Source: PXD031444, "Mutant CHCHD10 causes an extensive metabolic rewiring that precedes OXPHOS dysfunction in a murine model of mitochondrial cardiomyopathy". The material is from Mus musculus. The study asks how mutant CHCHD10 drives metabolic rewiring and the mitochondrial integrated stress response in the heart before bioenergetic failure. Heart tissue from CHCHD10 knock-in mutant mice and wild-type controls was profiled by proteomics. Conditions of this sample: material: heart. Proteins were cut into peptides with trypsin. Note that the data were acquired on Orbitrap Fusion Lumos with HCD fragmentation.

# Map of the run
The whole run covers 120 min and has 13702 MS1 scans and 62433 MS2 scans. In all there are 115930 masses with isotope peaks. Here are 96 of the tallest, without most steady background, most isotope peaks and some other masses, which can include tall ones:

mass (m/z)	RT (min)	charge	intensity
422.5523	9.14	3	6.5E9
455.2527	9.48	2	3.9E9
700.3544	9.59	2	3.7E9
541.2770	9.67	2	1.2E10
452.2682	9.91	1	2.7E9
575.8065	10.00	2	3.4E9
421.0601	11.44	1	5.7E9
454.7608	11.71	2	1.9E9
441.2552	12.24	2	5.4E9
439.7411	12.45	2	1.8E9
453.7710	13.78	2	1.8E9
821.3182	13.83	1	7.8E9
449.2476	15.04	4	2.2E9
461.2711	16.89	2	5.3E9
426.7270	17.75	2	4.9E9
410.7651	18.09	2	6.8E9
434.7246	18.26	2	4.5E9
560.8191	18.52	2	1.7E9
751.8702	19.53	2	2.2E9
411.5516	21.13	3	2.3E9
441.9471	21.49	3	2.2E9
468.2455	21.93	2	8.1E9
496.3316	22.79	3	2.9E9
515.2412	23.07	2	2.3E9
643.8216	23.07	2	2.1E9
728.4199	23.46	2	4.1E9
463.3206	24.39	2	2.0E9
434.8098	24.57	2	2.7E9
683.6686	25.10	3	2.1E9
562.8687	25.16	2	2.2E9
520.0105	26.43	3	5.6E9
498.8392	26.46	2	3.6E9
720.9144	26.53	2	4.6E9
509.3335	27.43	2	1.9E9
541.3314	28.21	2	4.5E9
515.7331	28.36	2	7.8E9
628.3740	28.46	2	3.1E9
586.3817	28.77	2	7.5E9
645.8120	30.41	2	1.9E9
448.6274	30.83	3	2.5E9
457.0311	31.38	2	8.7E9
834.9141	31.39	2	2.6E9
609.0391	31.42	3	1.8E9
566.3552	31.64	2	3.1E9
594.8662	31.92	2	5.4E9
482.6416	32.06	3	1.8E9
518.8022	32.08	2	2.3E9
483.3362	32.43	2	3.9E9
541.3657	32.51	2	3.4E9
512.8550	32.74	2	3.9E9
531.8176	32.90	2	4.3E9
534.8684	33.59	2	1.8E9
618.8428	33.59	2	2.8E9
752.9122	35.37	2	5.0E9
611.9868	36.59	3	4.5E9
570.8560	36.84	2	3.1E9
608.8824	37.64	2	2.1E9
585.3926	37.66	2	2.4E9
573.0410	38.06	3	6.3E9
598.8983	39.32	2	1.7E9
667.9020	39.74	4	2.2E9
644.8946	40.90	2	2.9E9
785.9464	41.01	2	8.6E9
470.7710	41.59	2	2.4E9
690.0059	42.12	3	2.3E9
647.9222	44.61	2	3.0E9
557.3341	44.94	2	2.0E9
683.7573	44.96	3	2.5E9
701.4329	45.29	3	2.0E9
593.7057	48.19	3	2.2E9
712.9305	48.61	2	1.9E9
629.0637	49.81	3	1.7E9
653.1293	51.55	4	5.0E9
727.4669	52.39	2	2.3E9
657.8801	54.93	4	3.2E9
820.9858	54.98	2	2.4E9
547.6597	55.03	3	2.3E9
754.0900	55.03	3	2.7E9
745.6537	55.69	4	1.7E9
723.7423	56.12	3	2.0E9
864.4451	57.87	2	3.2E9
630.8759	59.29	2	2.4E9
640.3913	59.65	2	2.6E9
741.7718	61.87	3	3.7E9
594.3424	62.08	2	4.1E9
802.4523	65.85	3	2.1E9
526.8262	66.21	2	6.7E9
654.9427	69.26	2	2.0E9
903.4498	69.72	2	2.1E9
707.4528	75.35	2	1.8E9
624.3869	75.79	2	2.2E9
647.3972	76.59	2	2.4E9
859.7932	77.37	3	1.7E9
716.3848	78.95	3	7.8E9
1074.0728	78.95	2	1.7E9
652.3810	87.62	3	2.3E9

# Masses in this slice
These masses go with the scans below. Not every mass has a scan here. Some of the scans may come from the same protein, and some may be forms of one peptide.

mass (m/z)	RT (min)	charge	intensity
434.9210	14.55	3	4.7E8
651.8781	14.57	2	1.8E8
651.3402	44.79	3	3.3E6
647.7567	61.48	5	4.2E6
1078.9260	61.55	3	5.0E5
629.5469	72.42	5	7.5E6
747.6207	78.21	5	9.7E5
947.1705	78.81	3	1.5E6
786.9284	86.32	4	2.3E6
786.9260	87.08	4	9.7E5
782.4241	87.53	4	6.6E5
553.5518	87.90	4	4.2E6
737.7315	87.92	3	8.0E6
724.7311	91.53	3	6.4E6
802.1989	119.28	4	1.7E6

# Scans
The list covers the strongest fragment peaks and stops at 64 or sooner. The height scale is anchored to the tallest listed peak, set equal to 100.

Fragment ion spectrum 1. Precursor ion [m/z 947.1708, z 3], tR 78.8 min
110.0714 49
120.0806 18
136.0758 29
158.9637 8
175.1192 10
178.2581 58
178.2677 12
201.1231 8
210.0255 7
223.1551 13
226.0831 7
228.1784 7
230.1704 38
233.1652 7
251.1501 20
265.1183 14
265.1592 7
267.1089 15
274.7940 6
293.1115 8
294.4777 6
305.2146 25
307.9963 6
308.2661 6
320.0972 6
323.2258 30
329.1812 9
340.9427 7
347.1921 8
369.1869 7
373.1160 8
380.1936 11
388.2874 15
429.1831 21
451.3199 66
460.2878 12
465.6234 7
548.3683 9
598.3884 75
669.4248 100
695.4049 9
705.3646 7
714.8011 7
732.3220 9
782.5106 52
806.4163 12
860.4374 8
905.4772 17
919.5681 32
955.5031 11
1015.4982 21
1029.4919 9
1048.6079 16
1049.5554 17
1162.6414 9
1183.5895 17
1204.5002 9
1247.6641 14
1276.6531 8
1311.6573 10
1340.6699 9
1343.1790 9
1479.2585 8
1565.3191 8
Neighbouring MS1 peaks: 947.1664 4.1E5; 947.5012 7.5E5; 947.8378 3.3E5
Peak annotations:
  451.3199 y(1)
  598.3884 y(2)
  669.4248 y(3)
  782.5106 y(4)
  919.5681 y(5)
  460.2878 y(5)++
  1048.6079 y(6)
  293.1115 b(2)
  955.5031 b(5)
  1183.5895 b(7)
  1311.6573 b(9)
  1029.4919 b(15)++
  265.1183 a(2)
  223.1551 HL-CO internal
  251.1501 HL internal
  267.1089 EH internal
  380.1936 LEH internal
  110.0714 immonium H
  120.0806 immonium F
  136.0758 immonium Y
  305.2146 whole tag
Potential peptides:
  YETEK[TMTpro]NNGAGYFLEHLAFK[TMTpro] | secure

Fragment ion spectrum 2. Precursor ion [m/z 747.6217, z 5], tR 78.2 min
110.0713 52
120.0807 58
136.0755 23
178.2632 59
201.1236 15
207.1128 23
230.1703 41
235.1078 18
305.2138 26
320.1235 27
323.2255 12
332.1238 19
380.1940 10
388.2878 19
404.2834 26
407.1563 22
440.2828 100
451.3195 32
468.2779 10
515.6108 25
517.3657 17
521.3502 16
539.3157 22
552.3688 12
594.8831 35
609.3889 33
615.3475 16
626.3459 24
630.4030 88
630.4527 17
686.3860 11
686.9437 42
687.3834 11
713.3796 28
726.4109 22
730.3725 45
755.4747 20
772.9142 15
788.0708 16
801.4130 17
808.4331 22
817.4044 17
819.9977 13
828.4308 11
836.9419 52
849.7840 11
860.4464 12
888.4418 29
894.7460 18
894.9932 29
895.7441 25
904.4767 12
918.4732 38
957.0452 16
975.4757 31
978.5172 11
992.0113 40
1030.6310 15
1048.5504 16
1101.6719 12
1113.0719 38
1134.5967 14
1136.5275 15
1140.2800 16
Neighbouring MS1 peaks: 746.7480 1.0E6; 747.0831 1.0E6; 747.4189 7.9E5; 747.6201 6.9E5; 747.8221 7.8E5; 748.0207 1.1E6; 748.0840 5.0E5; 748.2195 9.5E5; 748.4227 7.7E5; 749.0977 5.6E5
Peak annotations:
  451.3195 y(1)
  552.3688 y(2)
  609.3889 y(3)
  521.3502 y(4)++
  594.8831 y(5)++
  630.4030 y(6)++
  686.9437 y(7)++
  755.4747 y(8)++
  819.9977 y(9)++
  468.2779 b(1)
  687.3834 b(6)++
  772.9142 b(8)++
  808.4331 b(9)++
  836.9419 b(10)++
  918.4732 b(11)++
  992.0113 b(12)++
  1048.5504 b(13)++
  1113.0719 b(14)++
  788.0708 b(15)+++
  828.4308 b(10)-NH3++
  440.2828 a(1)
  380.1940 LEH internal
  110.0713 immonium H
  120.0807 immonium F
  136.0755 immonium Y
  305.2138 whole tag
Potential peptides:
  [TMTpro]-YETEK[TMTpro]NNGAGYFLEHLAFK[TMTpro]GTK[TMTpro] | secure

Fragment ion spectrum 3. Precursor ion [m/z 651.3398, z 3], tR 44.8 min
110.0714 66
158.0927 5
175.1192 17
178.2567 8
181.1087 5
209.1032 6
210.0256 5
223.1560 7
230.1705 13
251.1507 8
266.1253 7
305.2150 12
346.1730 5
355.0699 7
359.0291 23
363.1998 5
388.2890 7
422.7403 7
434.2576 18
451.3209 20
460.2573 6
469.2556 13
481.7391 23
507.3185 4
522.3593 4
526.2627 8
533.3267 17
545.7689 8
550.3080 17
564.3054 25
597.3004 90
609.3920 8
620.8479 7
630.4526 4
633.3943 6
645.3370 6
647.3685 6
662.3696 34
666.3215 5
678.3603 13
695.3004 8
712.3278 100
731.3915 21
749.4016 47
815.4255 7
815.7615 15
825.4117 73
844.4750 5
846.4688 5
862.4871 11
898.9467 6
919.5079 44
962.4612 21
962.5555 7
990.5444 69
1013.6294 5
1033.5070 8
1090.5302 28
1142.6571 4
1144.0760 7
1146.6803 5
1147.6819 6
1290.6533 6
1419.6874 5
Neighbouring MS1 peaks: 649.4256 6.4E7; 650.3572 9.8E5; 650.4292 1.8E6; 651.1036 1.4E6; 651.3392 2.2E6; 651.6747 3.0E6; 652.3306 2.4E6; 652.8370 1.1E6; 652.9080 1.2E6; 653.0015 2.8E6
Peak annotations:
  175.1192 y(1)
  363.1998 y(3)
  526.2627 y(4)
  597.3004 y(5)
  712.3278 y(6)
  825.4117 y(7)
  481.7391 y(8)++
  1033.5070 y(9)
  1090.5302 y(10)
  545.7689 y(10)++
  1290.6533 y(12)
  1419.6874 y(13)
  434.2576 b(1)
  533.3267 b(2)
  662.3696 b(3)
  749.4016 b(4)
  862.4871 b(5)
  919.5079 b(6)
  990.5444 b(7)
  564.3054 b(8)++
  620.8479 b(9)++
  678.3603 b(10)++
  158.0927 y(1)-NH3
  346.1730 y(3)-NH3
  695.3004 y(6)-NH3
  731.3915 b(4)-H2O
  844.4750 b(5)-H2O
  962.5555 a(7)
  645.3370 precursor-H2O+++
  181.1087 AH-CO internal
  209.1032 AH internal
  223.1560 HL-CO internal
  251.1507 HL internal
  266.1253 GAH internal
  110.0714 immonium H
  305.2150 whole tag
Potential peptides:
  [TMTpro]-EVESIGAHLN[Deamidated]AYSTR | secure

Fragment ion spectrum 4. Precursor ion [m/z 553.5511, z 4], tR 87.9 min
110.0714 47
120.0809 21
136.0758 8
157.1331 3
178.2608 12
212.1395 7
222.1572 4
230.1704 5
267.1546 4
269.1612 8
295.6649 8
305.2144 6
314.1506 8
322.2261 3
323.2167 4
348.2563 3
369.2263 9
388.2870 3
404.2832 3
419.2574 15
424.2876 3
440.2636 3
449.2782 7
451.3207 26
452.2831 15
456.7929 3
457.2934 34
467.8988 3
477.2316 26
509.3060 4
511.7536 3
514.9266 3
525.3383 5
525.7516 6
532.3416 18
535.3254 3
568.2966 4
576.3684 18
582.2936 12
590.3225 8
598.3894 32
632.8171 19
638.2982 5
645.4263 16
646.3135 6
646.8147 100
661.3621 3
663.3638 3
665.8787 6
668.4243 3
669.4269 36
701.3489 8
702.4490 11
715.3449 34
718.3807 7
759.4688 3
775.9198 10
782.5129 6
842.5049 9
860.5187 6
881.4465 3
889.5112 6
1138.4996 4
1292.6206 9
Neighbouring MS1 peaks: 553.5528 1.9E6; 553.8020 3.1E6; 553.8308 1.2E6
Against scan 1, the neutral mass is about 628.32 Da lighter. Shared peaks include that scan's y(1), y(2), y(3) and y(4). Moved by the same mass, divided by the ion's charge: that scan's b(15)++ to 715.3449 (b(10)++ here).
Peak annotations:
  451.3207 y(1)
  598.3894 y(2)
  669.4269 y(3)
  782.5129 y(4)
  665.8787 y(8)++
  775.9198 y(10)++
  419.2574 b(1)
  590.3225 b(3)
  661.3621 b(4)
  718.3807 b(5)
  881.4465 b(6)
  1292.6206 b(9)
  715.3449 b(10)++
  701.3489 b(5)-NH3
  110.0714 immonium H
  120.0809 immonium F
  136.0758 immonium Y
  305.2144 whole tag
Potential peptides:
  [TMTpro]-NNGAGYFLEHLAFK[TMTpro] with a sodium ion in place of a proton (+21.982 Da); the site is not settled | probable

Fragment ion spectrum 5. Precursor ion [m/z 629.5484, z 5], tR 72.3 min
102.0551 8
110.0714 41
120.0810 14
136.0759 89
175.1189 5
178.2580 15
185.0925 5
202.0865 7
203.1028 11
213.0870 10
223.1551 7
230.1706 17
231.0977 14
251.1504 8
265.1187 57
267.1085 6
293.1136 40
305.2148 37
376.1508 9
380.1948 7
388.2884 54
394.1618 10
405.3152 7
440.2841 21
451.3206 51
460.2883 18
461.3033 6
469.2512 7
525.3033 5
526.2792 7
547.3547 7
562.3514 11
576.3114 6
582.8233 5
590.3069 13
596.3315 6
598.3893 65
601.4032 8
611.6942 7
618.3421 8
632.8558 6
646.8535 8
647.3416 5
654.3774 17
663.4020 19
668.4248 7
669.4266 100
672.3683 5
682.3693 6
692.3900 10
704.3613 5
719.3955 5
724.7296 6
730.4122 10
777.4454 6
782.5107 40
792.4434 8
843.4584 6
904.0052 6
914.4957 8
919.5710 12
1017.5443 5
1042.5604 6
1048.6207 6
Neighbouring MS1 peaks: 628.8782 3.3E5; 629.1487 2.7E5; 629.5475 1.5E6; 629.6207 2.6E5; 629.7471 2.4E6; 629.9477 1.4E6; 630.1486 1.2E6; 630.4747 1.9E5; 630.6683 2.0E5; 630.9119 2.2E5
Relative to scan 1, this peptide measures about 304.22 Da heavier. Shared peaks include that scan's y(1), y(2), y(3), y(4), y(5), y(5)++ and y(6).
Peak annotations:
  451.3206 y(1)
  598.3893 y(2)
  669.4266 y(3)
  782.5107 y(4)
  919.5710 y(5)
  460.2883 y(5)++
  1048.6207 y(6)
  440.2841 a(1)
  203.1028 ET-CO internal
  213.0870 ET-H2O internal
  223.1551 HL-CO internal
  231.0977 ET internal
  251.1504 HL internal
  267.1085 EH internal
  380.1948 LEH internal
  547.3547 K[TMTpro]N internal
  562.3514 EK[TMTpro] internal
  663.4020 TEK[TMTpro] internal
  777.4454 TEK[TMTpro]N internal
  792.4434 ETEK[TMTpro] internal
  102.0551 immonium E
  110.0714 immonium H
  120.0810 immonium F
  136.0759 immonium Y
  305.2148 whole tag
Potential peptides:
  [TMTpro]-YETEK[TMTpro]NNGAGYFLEHLAFK[TMTpro] | probable

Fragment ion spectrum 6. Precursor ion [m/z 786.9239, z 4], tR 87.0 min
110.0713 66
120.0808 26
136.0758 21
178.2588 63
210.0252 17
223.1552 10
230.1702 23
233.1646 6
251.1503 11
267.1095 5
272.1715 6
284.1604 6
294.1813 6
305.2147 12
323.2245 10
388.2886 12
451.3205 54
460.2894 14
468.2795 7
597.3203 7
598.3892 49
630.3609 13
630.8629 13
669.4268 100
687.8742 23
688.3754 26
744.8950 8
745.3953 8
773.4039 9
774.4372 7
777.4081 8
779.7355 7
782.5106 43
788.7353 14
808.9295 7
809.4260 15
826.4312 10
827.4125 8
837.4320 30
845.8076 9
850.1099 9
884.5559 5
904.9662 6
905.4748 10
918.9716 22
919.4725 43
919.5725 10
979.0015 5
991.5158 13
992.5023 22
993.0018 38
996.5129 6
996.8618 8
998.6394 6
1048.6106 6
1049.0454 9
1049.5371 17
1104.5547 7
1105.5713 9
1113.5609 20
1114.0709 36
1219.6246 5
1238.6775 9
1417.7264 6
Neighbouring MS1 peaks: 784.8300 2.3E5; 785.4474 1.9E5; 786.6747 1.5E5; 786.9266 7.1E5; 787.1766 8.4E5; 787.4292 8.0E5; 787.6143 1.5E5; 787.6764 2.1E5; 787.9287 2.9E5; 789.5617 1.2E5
Compared with scan 5, this peptide measures about 0.96 Da heavier. Recurring here: scan 5's y(1), y(2), y(3), y(4), y(5), y(5)++ and y(6).
Peak annotations:
  451.3205 y(1)
  598.3892 y(2)
  669.4268 y(3)
  782.5106 y(4)
  919.5725 y(5)
  460.2894 y(5)++
  1048.6106 y(6)
  468.2795 b(1)
  597.3203 b(2)
  827.4125 b(4)
  630.3609 b(5)++
  687.8742 b(6)++
  744.8950 b(7)++
  773.4039 b(8)++
  808.9295 b(9)++
  837.4320 b(10)++
  918.9716 b(11)++
  992.5023 b(12)++
  1049.0454 b(13)++
  1113.5609 b(14)++
  1104.5547 b(14)-H2O++
  223.1552 HL-CO internal
  251.1503 HL internal
  267.1095 EH internal
  110.0713 immonium H
  120.0808 immonium F
  136.0758 immonium Y
  305.2147 whole tag
  630.8629 b(5)++ isotope
  688.3754 b(6)++ isotope
  745.3953 b(7)++ isotope
  919.4725 b(11)++ isotope
  993.0018 b(12)++ isotope
  1114.0709 b(14)++ isotope
Potential peptides:
  [TMTpro]-YETEK[TMTpro]N[Deamidated]NGAGYFLEHLAFK[TMTpro] | favoured
  [TMTpro]-YETEK[TMTpro]NN[Deamidated]GAGYFLEHLAFK[TMTpro] | outside chance

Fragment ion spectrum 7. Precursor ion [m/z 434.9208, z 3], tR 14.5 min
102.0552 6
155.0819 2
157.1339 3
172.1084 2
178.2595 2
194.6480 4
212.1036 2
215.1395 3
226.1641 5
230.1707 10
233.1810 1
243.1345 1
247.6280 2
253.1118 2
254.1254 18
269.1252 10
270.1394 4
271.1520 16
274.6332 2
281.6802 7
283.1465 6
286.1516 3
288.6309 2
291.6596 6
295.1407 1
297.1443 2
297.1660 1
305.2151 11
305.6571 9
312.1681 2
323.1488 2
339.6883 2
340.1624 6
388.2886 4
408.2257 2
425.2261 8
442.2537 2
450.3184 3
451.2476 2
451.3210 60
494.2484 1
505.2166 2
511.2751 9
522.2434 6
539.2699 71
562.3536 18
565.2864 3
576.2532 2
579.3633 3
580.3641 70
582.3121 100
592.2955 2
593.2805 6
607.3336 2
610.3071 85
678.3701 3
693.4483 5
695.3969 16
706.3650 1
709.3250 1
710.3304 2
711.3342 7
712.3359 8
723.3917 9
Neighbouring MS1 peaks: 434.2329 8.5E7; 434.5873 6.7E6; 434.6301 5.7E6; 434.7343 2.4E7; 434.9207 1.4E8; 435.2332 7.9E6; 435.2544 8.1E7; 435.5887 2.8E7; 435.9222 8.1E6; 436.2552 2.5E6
Peak annotations:
  451.3210 y(1)
  226.1641 y(1)++
  580.3641 y(2)
  693.4483 y(3)
  271.1520 b(2)
  425.2261 b(4)
  539.2699 b(5)
  270.1394 b(5)++
  610.3071 b(6)
  305.6571 b(6)++
  723.3917 b(7)
  562.3536 y(2)-H2O
  281.6802 y(2)-H2O++
  254.1254 b(2)-NH3
  522.2434 b(5)-NH3
  592.2955 b(6)-H2O
  593.2805 b(6)-NH3
  297.1443 b(6)-NH3++
  706.3650 b(7)-NH3
  511.2751 a(5)
  582.3121 a(6)
  695.3969 a(7)
  155.0819 PG internal
  215.1395 LE-CO internal
  243.1345 LE internal
  269.1252 PGN internal
  340.1624 PGNA internal
  102.0552 immonium E
  305.2151 whole tag
Potential peptides:
  NRPGNALEK[TMTpro] | secure

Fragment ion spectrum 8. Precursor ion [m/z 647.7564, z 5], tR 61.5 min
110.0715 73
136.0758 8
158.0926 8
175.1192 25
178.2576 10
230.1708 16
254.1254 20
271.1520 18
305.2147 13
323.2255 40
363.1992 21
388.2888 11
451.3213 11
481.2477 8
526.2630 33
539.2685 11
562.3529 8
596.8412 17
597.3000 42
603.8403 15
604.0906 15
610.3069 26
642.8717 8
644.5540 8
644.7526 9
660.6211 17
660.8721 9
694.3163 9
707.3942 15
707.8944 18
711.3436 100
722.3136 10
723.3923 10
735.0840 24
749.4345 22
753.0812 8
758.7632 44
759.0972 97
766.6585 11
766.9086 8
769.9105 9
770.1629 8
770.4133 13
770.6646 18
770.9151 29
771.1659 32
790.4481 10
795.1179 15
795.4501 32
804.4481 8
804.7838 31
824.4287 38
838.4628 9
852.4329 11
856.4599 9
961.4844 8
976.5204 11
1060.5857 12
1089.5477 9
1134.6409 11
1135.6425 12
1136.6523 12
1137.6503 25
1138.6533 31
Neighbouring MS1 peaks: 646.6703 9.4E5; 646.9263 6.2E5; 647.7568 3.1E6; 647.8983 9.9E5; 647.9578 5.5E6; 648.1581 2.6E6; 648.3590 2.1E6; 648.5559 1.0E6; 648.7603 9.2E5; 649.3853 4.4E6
Against scan 3, this peptide measures about 1282.75 Da heavier. Shared peaks include that scan's y(1), y(3), y(4) and y(5).
Peak annotations:
  175.1192 y(1)
  363.1992 y(3)
  526.2630 y(4)
  597.3000 y(5)
  711.3436 y(6)
  824.4287 y(7)
  961.4844 y(8)
  481.2477 y(8)++
  1089.5477 y(10)
  735.0840 b(15)+++
  1137.6503 b(16)++
  758.7632 b(16)+++
  804.4481 b(17)+++
  158.0926 y(1)-NH3
  694.3163 y(6)-NH3
  110.0715 immonium H
  136.0758 immonium Y
  305.2147 whole tag
  759.0972 b(16)+++ isotope
Potential peptides:
  [TMTpro]-NRPGNALEK[TMTpro]EVESIGAHLNAYSTR | probable

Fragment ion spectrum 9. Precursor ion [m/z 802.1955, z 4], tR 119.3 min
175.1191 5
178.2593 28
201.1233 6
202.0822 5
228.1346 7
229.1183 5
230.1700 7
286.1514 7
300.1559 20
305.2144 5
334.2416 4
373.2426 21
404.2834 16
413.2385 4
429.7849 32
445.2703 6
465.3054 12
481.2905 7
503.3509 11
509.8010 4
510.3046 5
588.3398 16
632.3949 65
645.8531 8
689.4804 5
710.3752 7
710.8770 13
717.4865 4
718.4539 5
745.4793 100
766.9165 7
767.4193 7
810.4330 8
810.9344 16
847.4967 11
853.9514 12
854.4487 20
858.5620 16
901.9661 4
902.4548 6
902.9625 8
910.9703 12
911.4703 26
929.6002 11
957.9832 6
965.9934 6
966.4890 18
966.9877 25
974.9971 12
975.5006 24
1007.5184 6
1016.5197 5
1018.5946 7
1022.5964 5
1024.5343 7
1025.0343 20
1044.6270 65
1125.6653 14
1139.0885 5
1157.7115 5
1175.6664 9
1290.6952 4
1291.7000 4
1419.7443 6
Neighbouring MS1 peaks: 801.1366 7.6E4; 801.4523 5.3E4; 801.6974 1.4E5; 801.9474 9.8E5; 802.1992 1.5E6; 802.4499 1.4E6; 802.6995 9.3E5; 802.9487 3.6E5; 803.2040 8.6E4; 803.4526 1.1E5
Peak annotations:
  175.1191 y(1)
  1291.7000 y(8)
  710.8770 y(9)++
  767.4193 y(10)++
  810.9344 y(11)++
  854.4487 y(12)++
  911.4703 y(13)++
  975.5006 y(14)++
  1025.0343 y(15)++
  1139.0885 y(17)++
  404.2834 b(1)
  503.3509 b(2)
  632.3949 b(3)
  745.4793 b(4)
  858.5620 b(5)
  929.6002 b(6)
  1044.6270 b(7)
  1157.7115 b(8)
  286.1514 y(2)-H2O
  718.4539 y(3)-H2O
  847.4967 y(4)-H2O
  481.2905 y(5)-NH3++
  902.4548 y(13)-H2O++
  902.9625 y(13)-NH3++
  966.4890 y(14)-H2O++
  966.9877 y(14)-NH3++
  1016.5197 y(15)-NH3++
  717.4865 a(4)
  201.1233 SL internal
  202.0822 NS internal
  228.1346 VQ internal
  229.1183 VE internal
  300.1559 LAD internal
  413.2385 LLAD internal
  305.2144 whole tag
Potential peptides:
  [TMTpro]-VVELLADIVQNSSLEDSQ[Ammonia-loss]IEK[TMTpro]ER | uncertain

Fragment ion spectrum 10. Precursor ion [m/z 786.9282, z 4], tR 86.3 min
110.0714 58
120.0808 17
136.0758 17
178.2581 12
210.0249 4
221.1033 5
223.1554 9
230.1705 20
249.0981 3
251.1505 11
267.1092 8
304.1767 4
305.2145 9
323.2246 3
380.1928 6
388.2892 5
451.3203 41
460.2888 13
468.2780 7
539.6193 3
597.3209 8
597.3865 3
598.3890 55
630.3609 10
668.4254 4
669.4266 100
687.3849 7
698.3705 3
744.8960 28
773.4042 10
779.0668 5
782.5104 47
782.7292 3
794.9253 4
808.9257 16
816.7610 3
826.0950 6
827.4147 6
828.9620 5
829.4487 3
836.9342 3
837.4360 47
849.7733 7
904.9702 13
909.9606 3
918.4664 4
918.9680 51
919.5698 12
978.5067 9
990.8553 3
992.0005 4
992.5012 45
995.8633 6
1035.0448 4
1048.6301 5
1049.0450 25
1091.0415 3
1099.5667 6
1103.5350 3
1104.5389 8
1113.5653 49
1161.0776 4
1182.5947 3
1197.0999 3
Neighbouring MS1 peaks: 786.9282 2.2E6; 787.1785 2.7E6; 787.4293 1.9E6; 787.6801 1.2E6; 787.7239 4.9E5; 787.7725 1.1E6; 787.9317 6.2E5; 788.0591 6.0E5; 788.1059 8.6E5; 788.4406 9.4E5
Relative to scan 5, this peptide measures about 0.98 Da heavier. Shared peaks include scan 5's y(1), y(2), y(3), y(4), y(5) and y(5)++.
Peak annotations:
  451.3203 y(1)
  598.3890 y(2)
  669.4266 y(3)
  782.5104 y(4)
  919.5698 y(5)
  460.2888 y(5)++
  828.9620 y(12)++
  468.2780 b(1)
  597.3209 b(2)
  698.3705 b(3)
  827.4147 b(4)
  630.3609 b(5)++
  687.3849 b(6)++
  744.8960 b(7)++
  773.4042 b(8)++
  808.9257 b(9)++
  837.4360 b(10)++
  918.9680 b(11)++
  992.5012 b(12)++
  1049.0450 b(13)++
  1113.5653 b(14)++
  826.0950 b(16)+++
  849.7733 b(17)+++
  909.9606 b(11)-H2O++
  223.1554 HL-CO internal
  249.0981 EH-H2O internal
  251.1505 HL internal
  267.1092 EH internal
  380.1928 LEH internal
  110.0714 immonium H
  120.0808 immonium F
  136.0758 immonium Y
  305.2145 whole tag
Potential peptides:
  [TMTpro]-YETEK[TMTpro]NN[Deamidated]GAGYFLEHLAFK[TMTpro] | secure

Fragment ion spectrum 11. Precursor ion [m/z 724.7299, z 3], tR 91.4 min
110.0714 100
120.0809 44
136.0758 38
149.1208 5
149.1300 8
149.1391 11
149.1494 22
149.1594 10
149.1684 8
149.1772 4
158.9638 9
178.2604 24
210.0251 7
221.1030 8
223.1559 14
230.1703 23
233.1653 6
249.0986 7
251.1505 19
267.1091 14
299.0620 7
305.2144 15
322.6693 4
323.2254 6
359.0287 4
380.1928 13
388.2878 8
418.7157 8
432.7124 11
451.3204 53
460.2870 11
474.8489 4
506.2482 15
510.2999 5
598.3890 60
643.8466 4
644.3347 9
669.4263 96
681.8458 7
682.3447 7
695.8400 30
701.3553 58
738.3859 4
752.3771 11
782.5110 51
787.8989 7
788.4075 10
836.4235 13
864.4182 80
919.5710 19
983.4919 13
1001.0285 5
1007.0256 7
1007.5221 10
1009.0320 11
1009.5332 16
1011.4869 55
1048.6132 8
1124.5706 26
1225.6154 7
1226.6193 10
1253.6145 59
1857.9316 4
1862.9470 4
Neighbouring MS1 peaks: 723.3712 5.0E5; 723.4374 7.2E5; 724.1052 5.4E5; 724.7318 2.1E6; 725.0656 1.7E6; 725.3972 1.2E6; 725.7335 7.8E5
Peak annotations:
  451.3204 y(1)
  598.3890 y(2)
  669.4263 y(3)
  782.5110 y(4)
  919.5710 y(5)
  460.2870 y(5)++
  1048.6132 y(6)
  644.3347 b(4)
  701.3553 b(5)
  864.4182 b(6)
  1011.4869 b(7)
  1124.5706 b(8)
  1253.6145 b(9)
  695.8400 b(10)++
  752.3771 b(11)++
  787.8989 b(12)++
  836.4235 a(6)
  983.4919 a(7)
  1225.6154 a(9)
  223.1559 HL-CO internal
  249.0986 EH-H2O internal
  251.1505 HL internal
  267.1091 EH internal
  380.1928 LEH internal
  110.0714 immonium H
  120.0809 immonium F
  136.0758 immonium Y
  305.2144 whole tag
  788.4075 b(12)++ isotope
  1226.6193 a(9) isotope
Potential peptides:
  [TMTpro]-NN[Ammonia-loss]GAGYFLEHLAFK[TMTpro] | outside chance
  [TMTpro]-N[Ammonia-loss]NGAGYFLEHLAFK[TMTpro] | outside chance

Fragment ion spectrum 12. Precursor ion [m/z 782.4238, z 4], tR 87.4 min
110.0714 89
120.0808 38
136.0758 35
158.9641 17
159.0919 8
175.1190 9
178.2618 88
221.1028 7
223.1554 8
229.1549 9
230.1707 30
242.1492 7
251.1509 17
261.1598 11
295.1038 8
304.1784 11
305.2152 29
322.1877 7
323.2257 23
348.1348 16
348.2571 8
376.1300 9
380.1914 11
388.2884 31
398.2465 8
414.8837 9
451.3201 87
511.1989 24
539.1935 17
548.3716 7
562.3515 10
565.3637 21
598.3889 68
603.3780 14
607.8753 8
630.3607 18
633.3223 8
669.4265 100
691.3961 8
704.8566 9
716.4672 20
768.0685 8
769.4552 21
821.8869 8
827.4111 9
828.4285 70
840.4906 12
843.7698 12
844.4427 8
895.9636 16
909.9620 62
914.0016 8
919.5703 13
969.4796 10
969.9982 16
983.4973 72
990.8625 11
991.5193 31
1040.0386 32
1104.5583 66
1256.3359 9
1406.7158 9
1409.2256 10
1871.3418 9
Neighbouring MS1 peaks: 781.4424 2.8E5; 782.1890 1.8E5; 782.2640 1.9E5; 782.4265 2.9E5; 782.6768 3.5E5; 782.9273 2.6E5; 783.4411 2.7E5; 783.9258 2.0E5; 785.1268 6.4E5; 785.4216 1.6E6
Peak annotations:
  451.3201 y(1)
  598.3889 y(2)
  669.4265 y(3)
  919.5703 y(5)
  827.4111 b(4)
  630.3607 b(5)++
  828.4285 b(10)++
  909.9620 b(11)++
  983.4973 b(12)++
  1040.0386 b(13)++
  1104.5583 b(14)++
  843.7698 b(17)+++
  223.1554 HL-CO internal
  251.1509 HL internal
  261.1598 FL internal
  322.1877 HLA internal
  380.1914 LEH internal
  562.3515 EK[TMTpro] internal
  110.0714 immonium H
  120.0808 immonium F
  136.0758 immonium Y
  305.2152 whole tag
Potential peptides:
  [TMTpro]-YETEK[TMTpro]N[Ammonia-loss]NGAGYFLEHLAFK[TMTpro] | outside chance
  [TMTpro]-YETEK[TMTpro]NN[Ammonia-loss]GAGYFLEHLAFK[TMTpro] | outside chance

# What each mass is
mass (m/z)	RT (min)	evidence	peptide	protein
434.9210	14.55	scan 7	NRPGNALEK[TMTpro]	Uqcrc1
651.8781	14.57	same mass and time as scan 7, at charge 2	NRPGNALEK[TMTpro]	Uqcrc1
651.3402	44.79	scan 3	[TMTpro]-EVESIGAHLN[Deamidated]AYSTR	Uqcrc1
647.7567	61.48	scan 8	[TMTpro]-NRPGNALEK[TMTpro]EVESIGAHLNAYSTR	Uqcrc1
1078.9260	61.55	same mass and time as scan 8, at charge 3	[TMTpro]-NRPGNALEK[TMTpro]EVESIGAHLNAYSTR	Uqcrc1
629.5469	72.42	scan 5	[TMTpro]-YETEK[TMTpro]NNGAGYFLEHLAFK[TMTpro]	Uqcrc1
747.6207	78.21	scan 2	[TMTpro]-YETEK[TMTpro]NNGAGYFLEHLAFK[TMTpro]GTK[TMTpro]	Uqcrc1
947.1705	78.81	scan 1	YETEK[TMTpro]NNGAGYFLEHLAFK[TMTpro]	Uqcrc1
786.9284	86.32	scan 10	[TMTpro]-YETEK[TMTpro]NN[Deamidated]GAGYFLEHLAFK[TMTpro]	Uqcrc1
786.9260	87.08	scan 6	[TMTpro]-YETEK[TMTpro]N[Deamidated]NGAGYFLEHLAFK[TMTpro] (site uncertain)	Uqcrc1
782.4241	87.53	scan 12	[TMTpro]-YETEK[TMTpro]N[Ammonia-loss]NGAGYFLEHLAFK[TMTpro] (only a guess)	Uqcrc1, if the peptide is right
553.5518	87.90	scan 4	[TMTpro]-NNGAGYFLEHLAFK[TMTpro] with a sodium ion in place of a proton (+21.982 Da) (unlocalised)	Uqcrc1
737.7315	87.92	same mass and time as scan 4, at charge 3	[TMTpro]-NNGAGYFLEHLAFK[TMTpro] with a sodium ion in place of a proton (+21.982 Da); the site is not settled	Uqcrc1
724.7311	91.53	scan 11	[TMTpro]-NN[Ammonia-loss]GAGYFLEHLAFK[TMTpro] (only a guess)	Uqcrc1, if the peptide is right
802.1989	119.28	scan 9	[TMTpro]-VVELLADIVQNSSLEDSQ[Ammonia-loss]IEK[TMTpro]ER (uncertain)	Uqcrc1, if the peptide is right

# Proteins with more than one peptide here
- Scans 1, 2, 3, 4, 5, 6, 7, 8 and 10: 6 peptides of Cytochrome b-c1 complex subunit 1, mitochondrial (Uqcrc1, Q9CZ13). These scans cover residues 81-126 of its 480 residues. Scans 9, 11 and 12 may belong here too.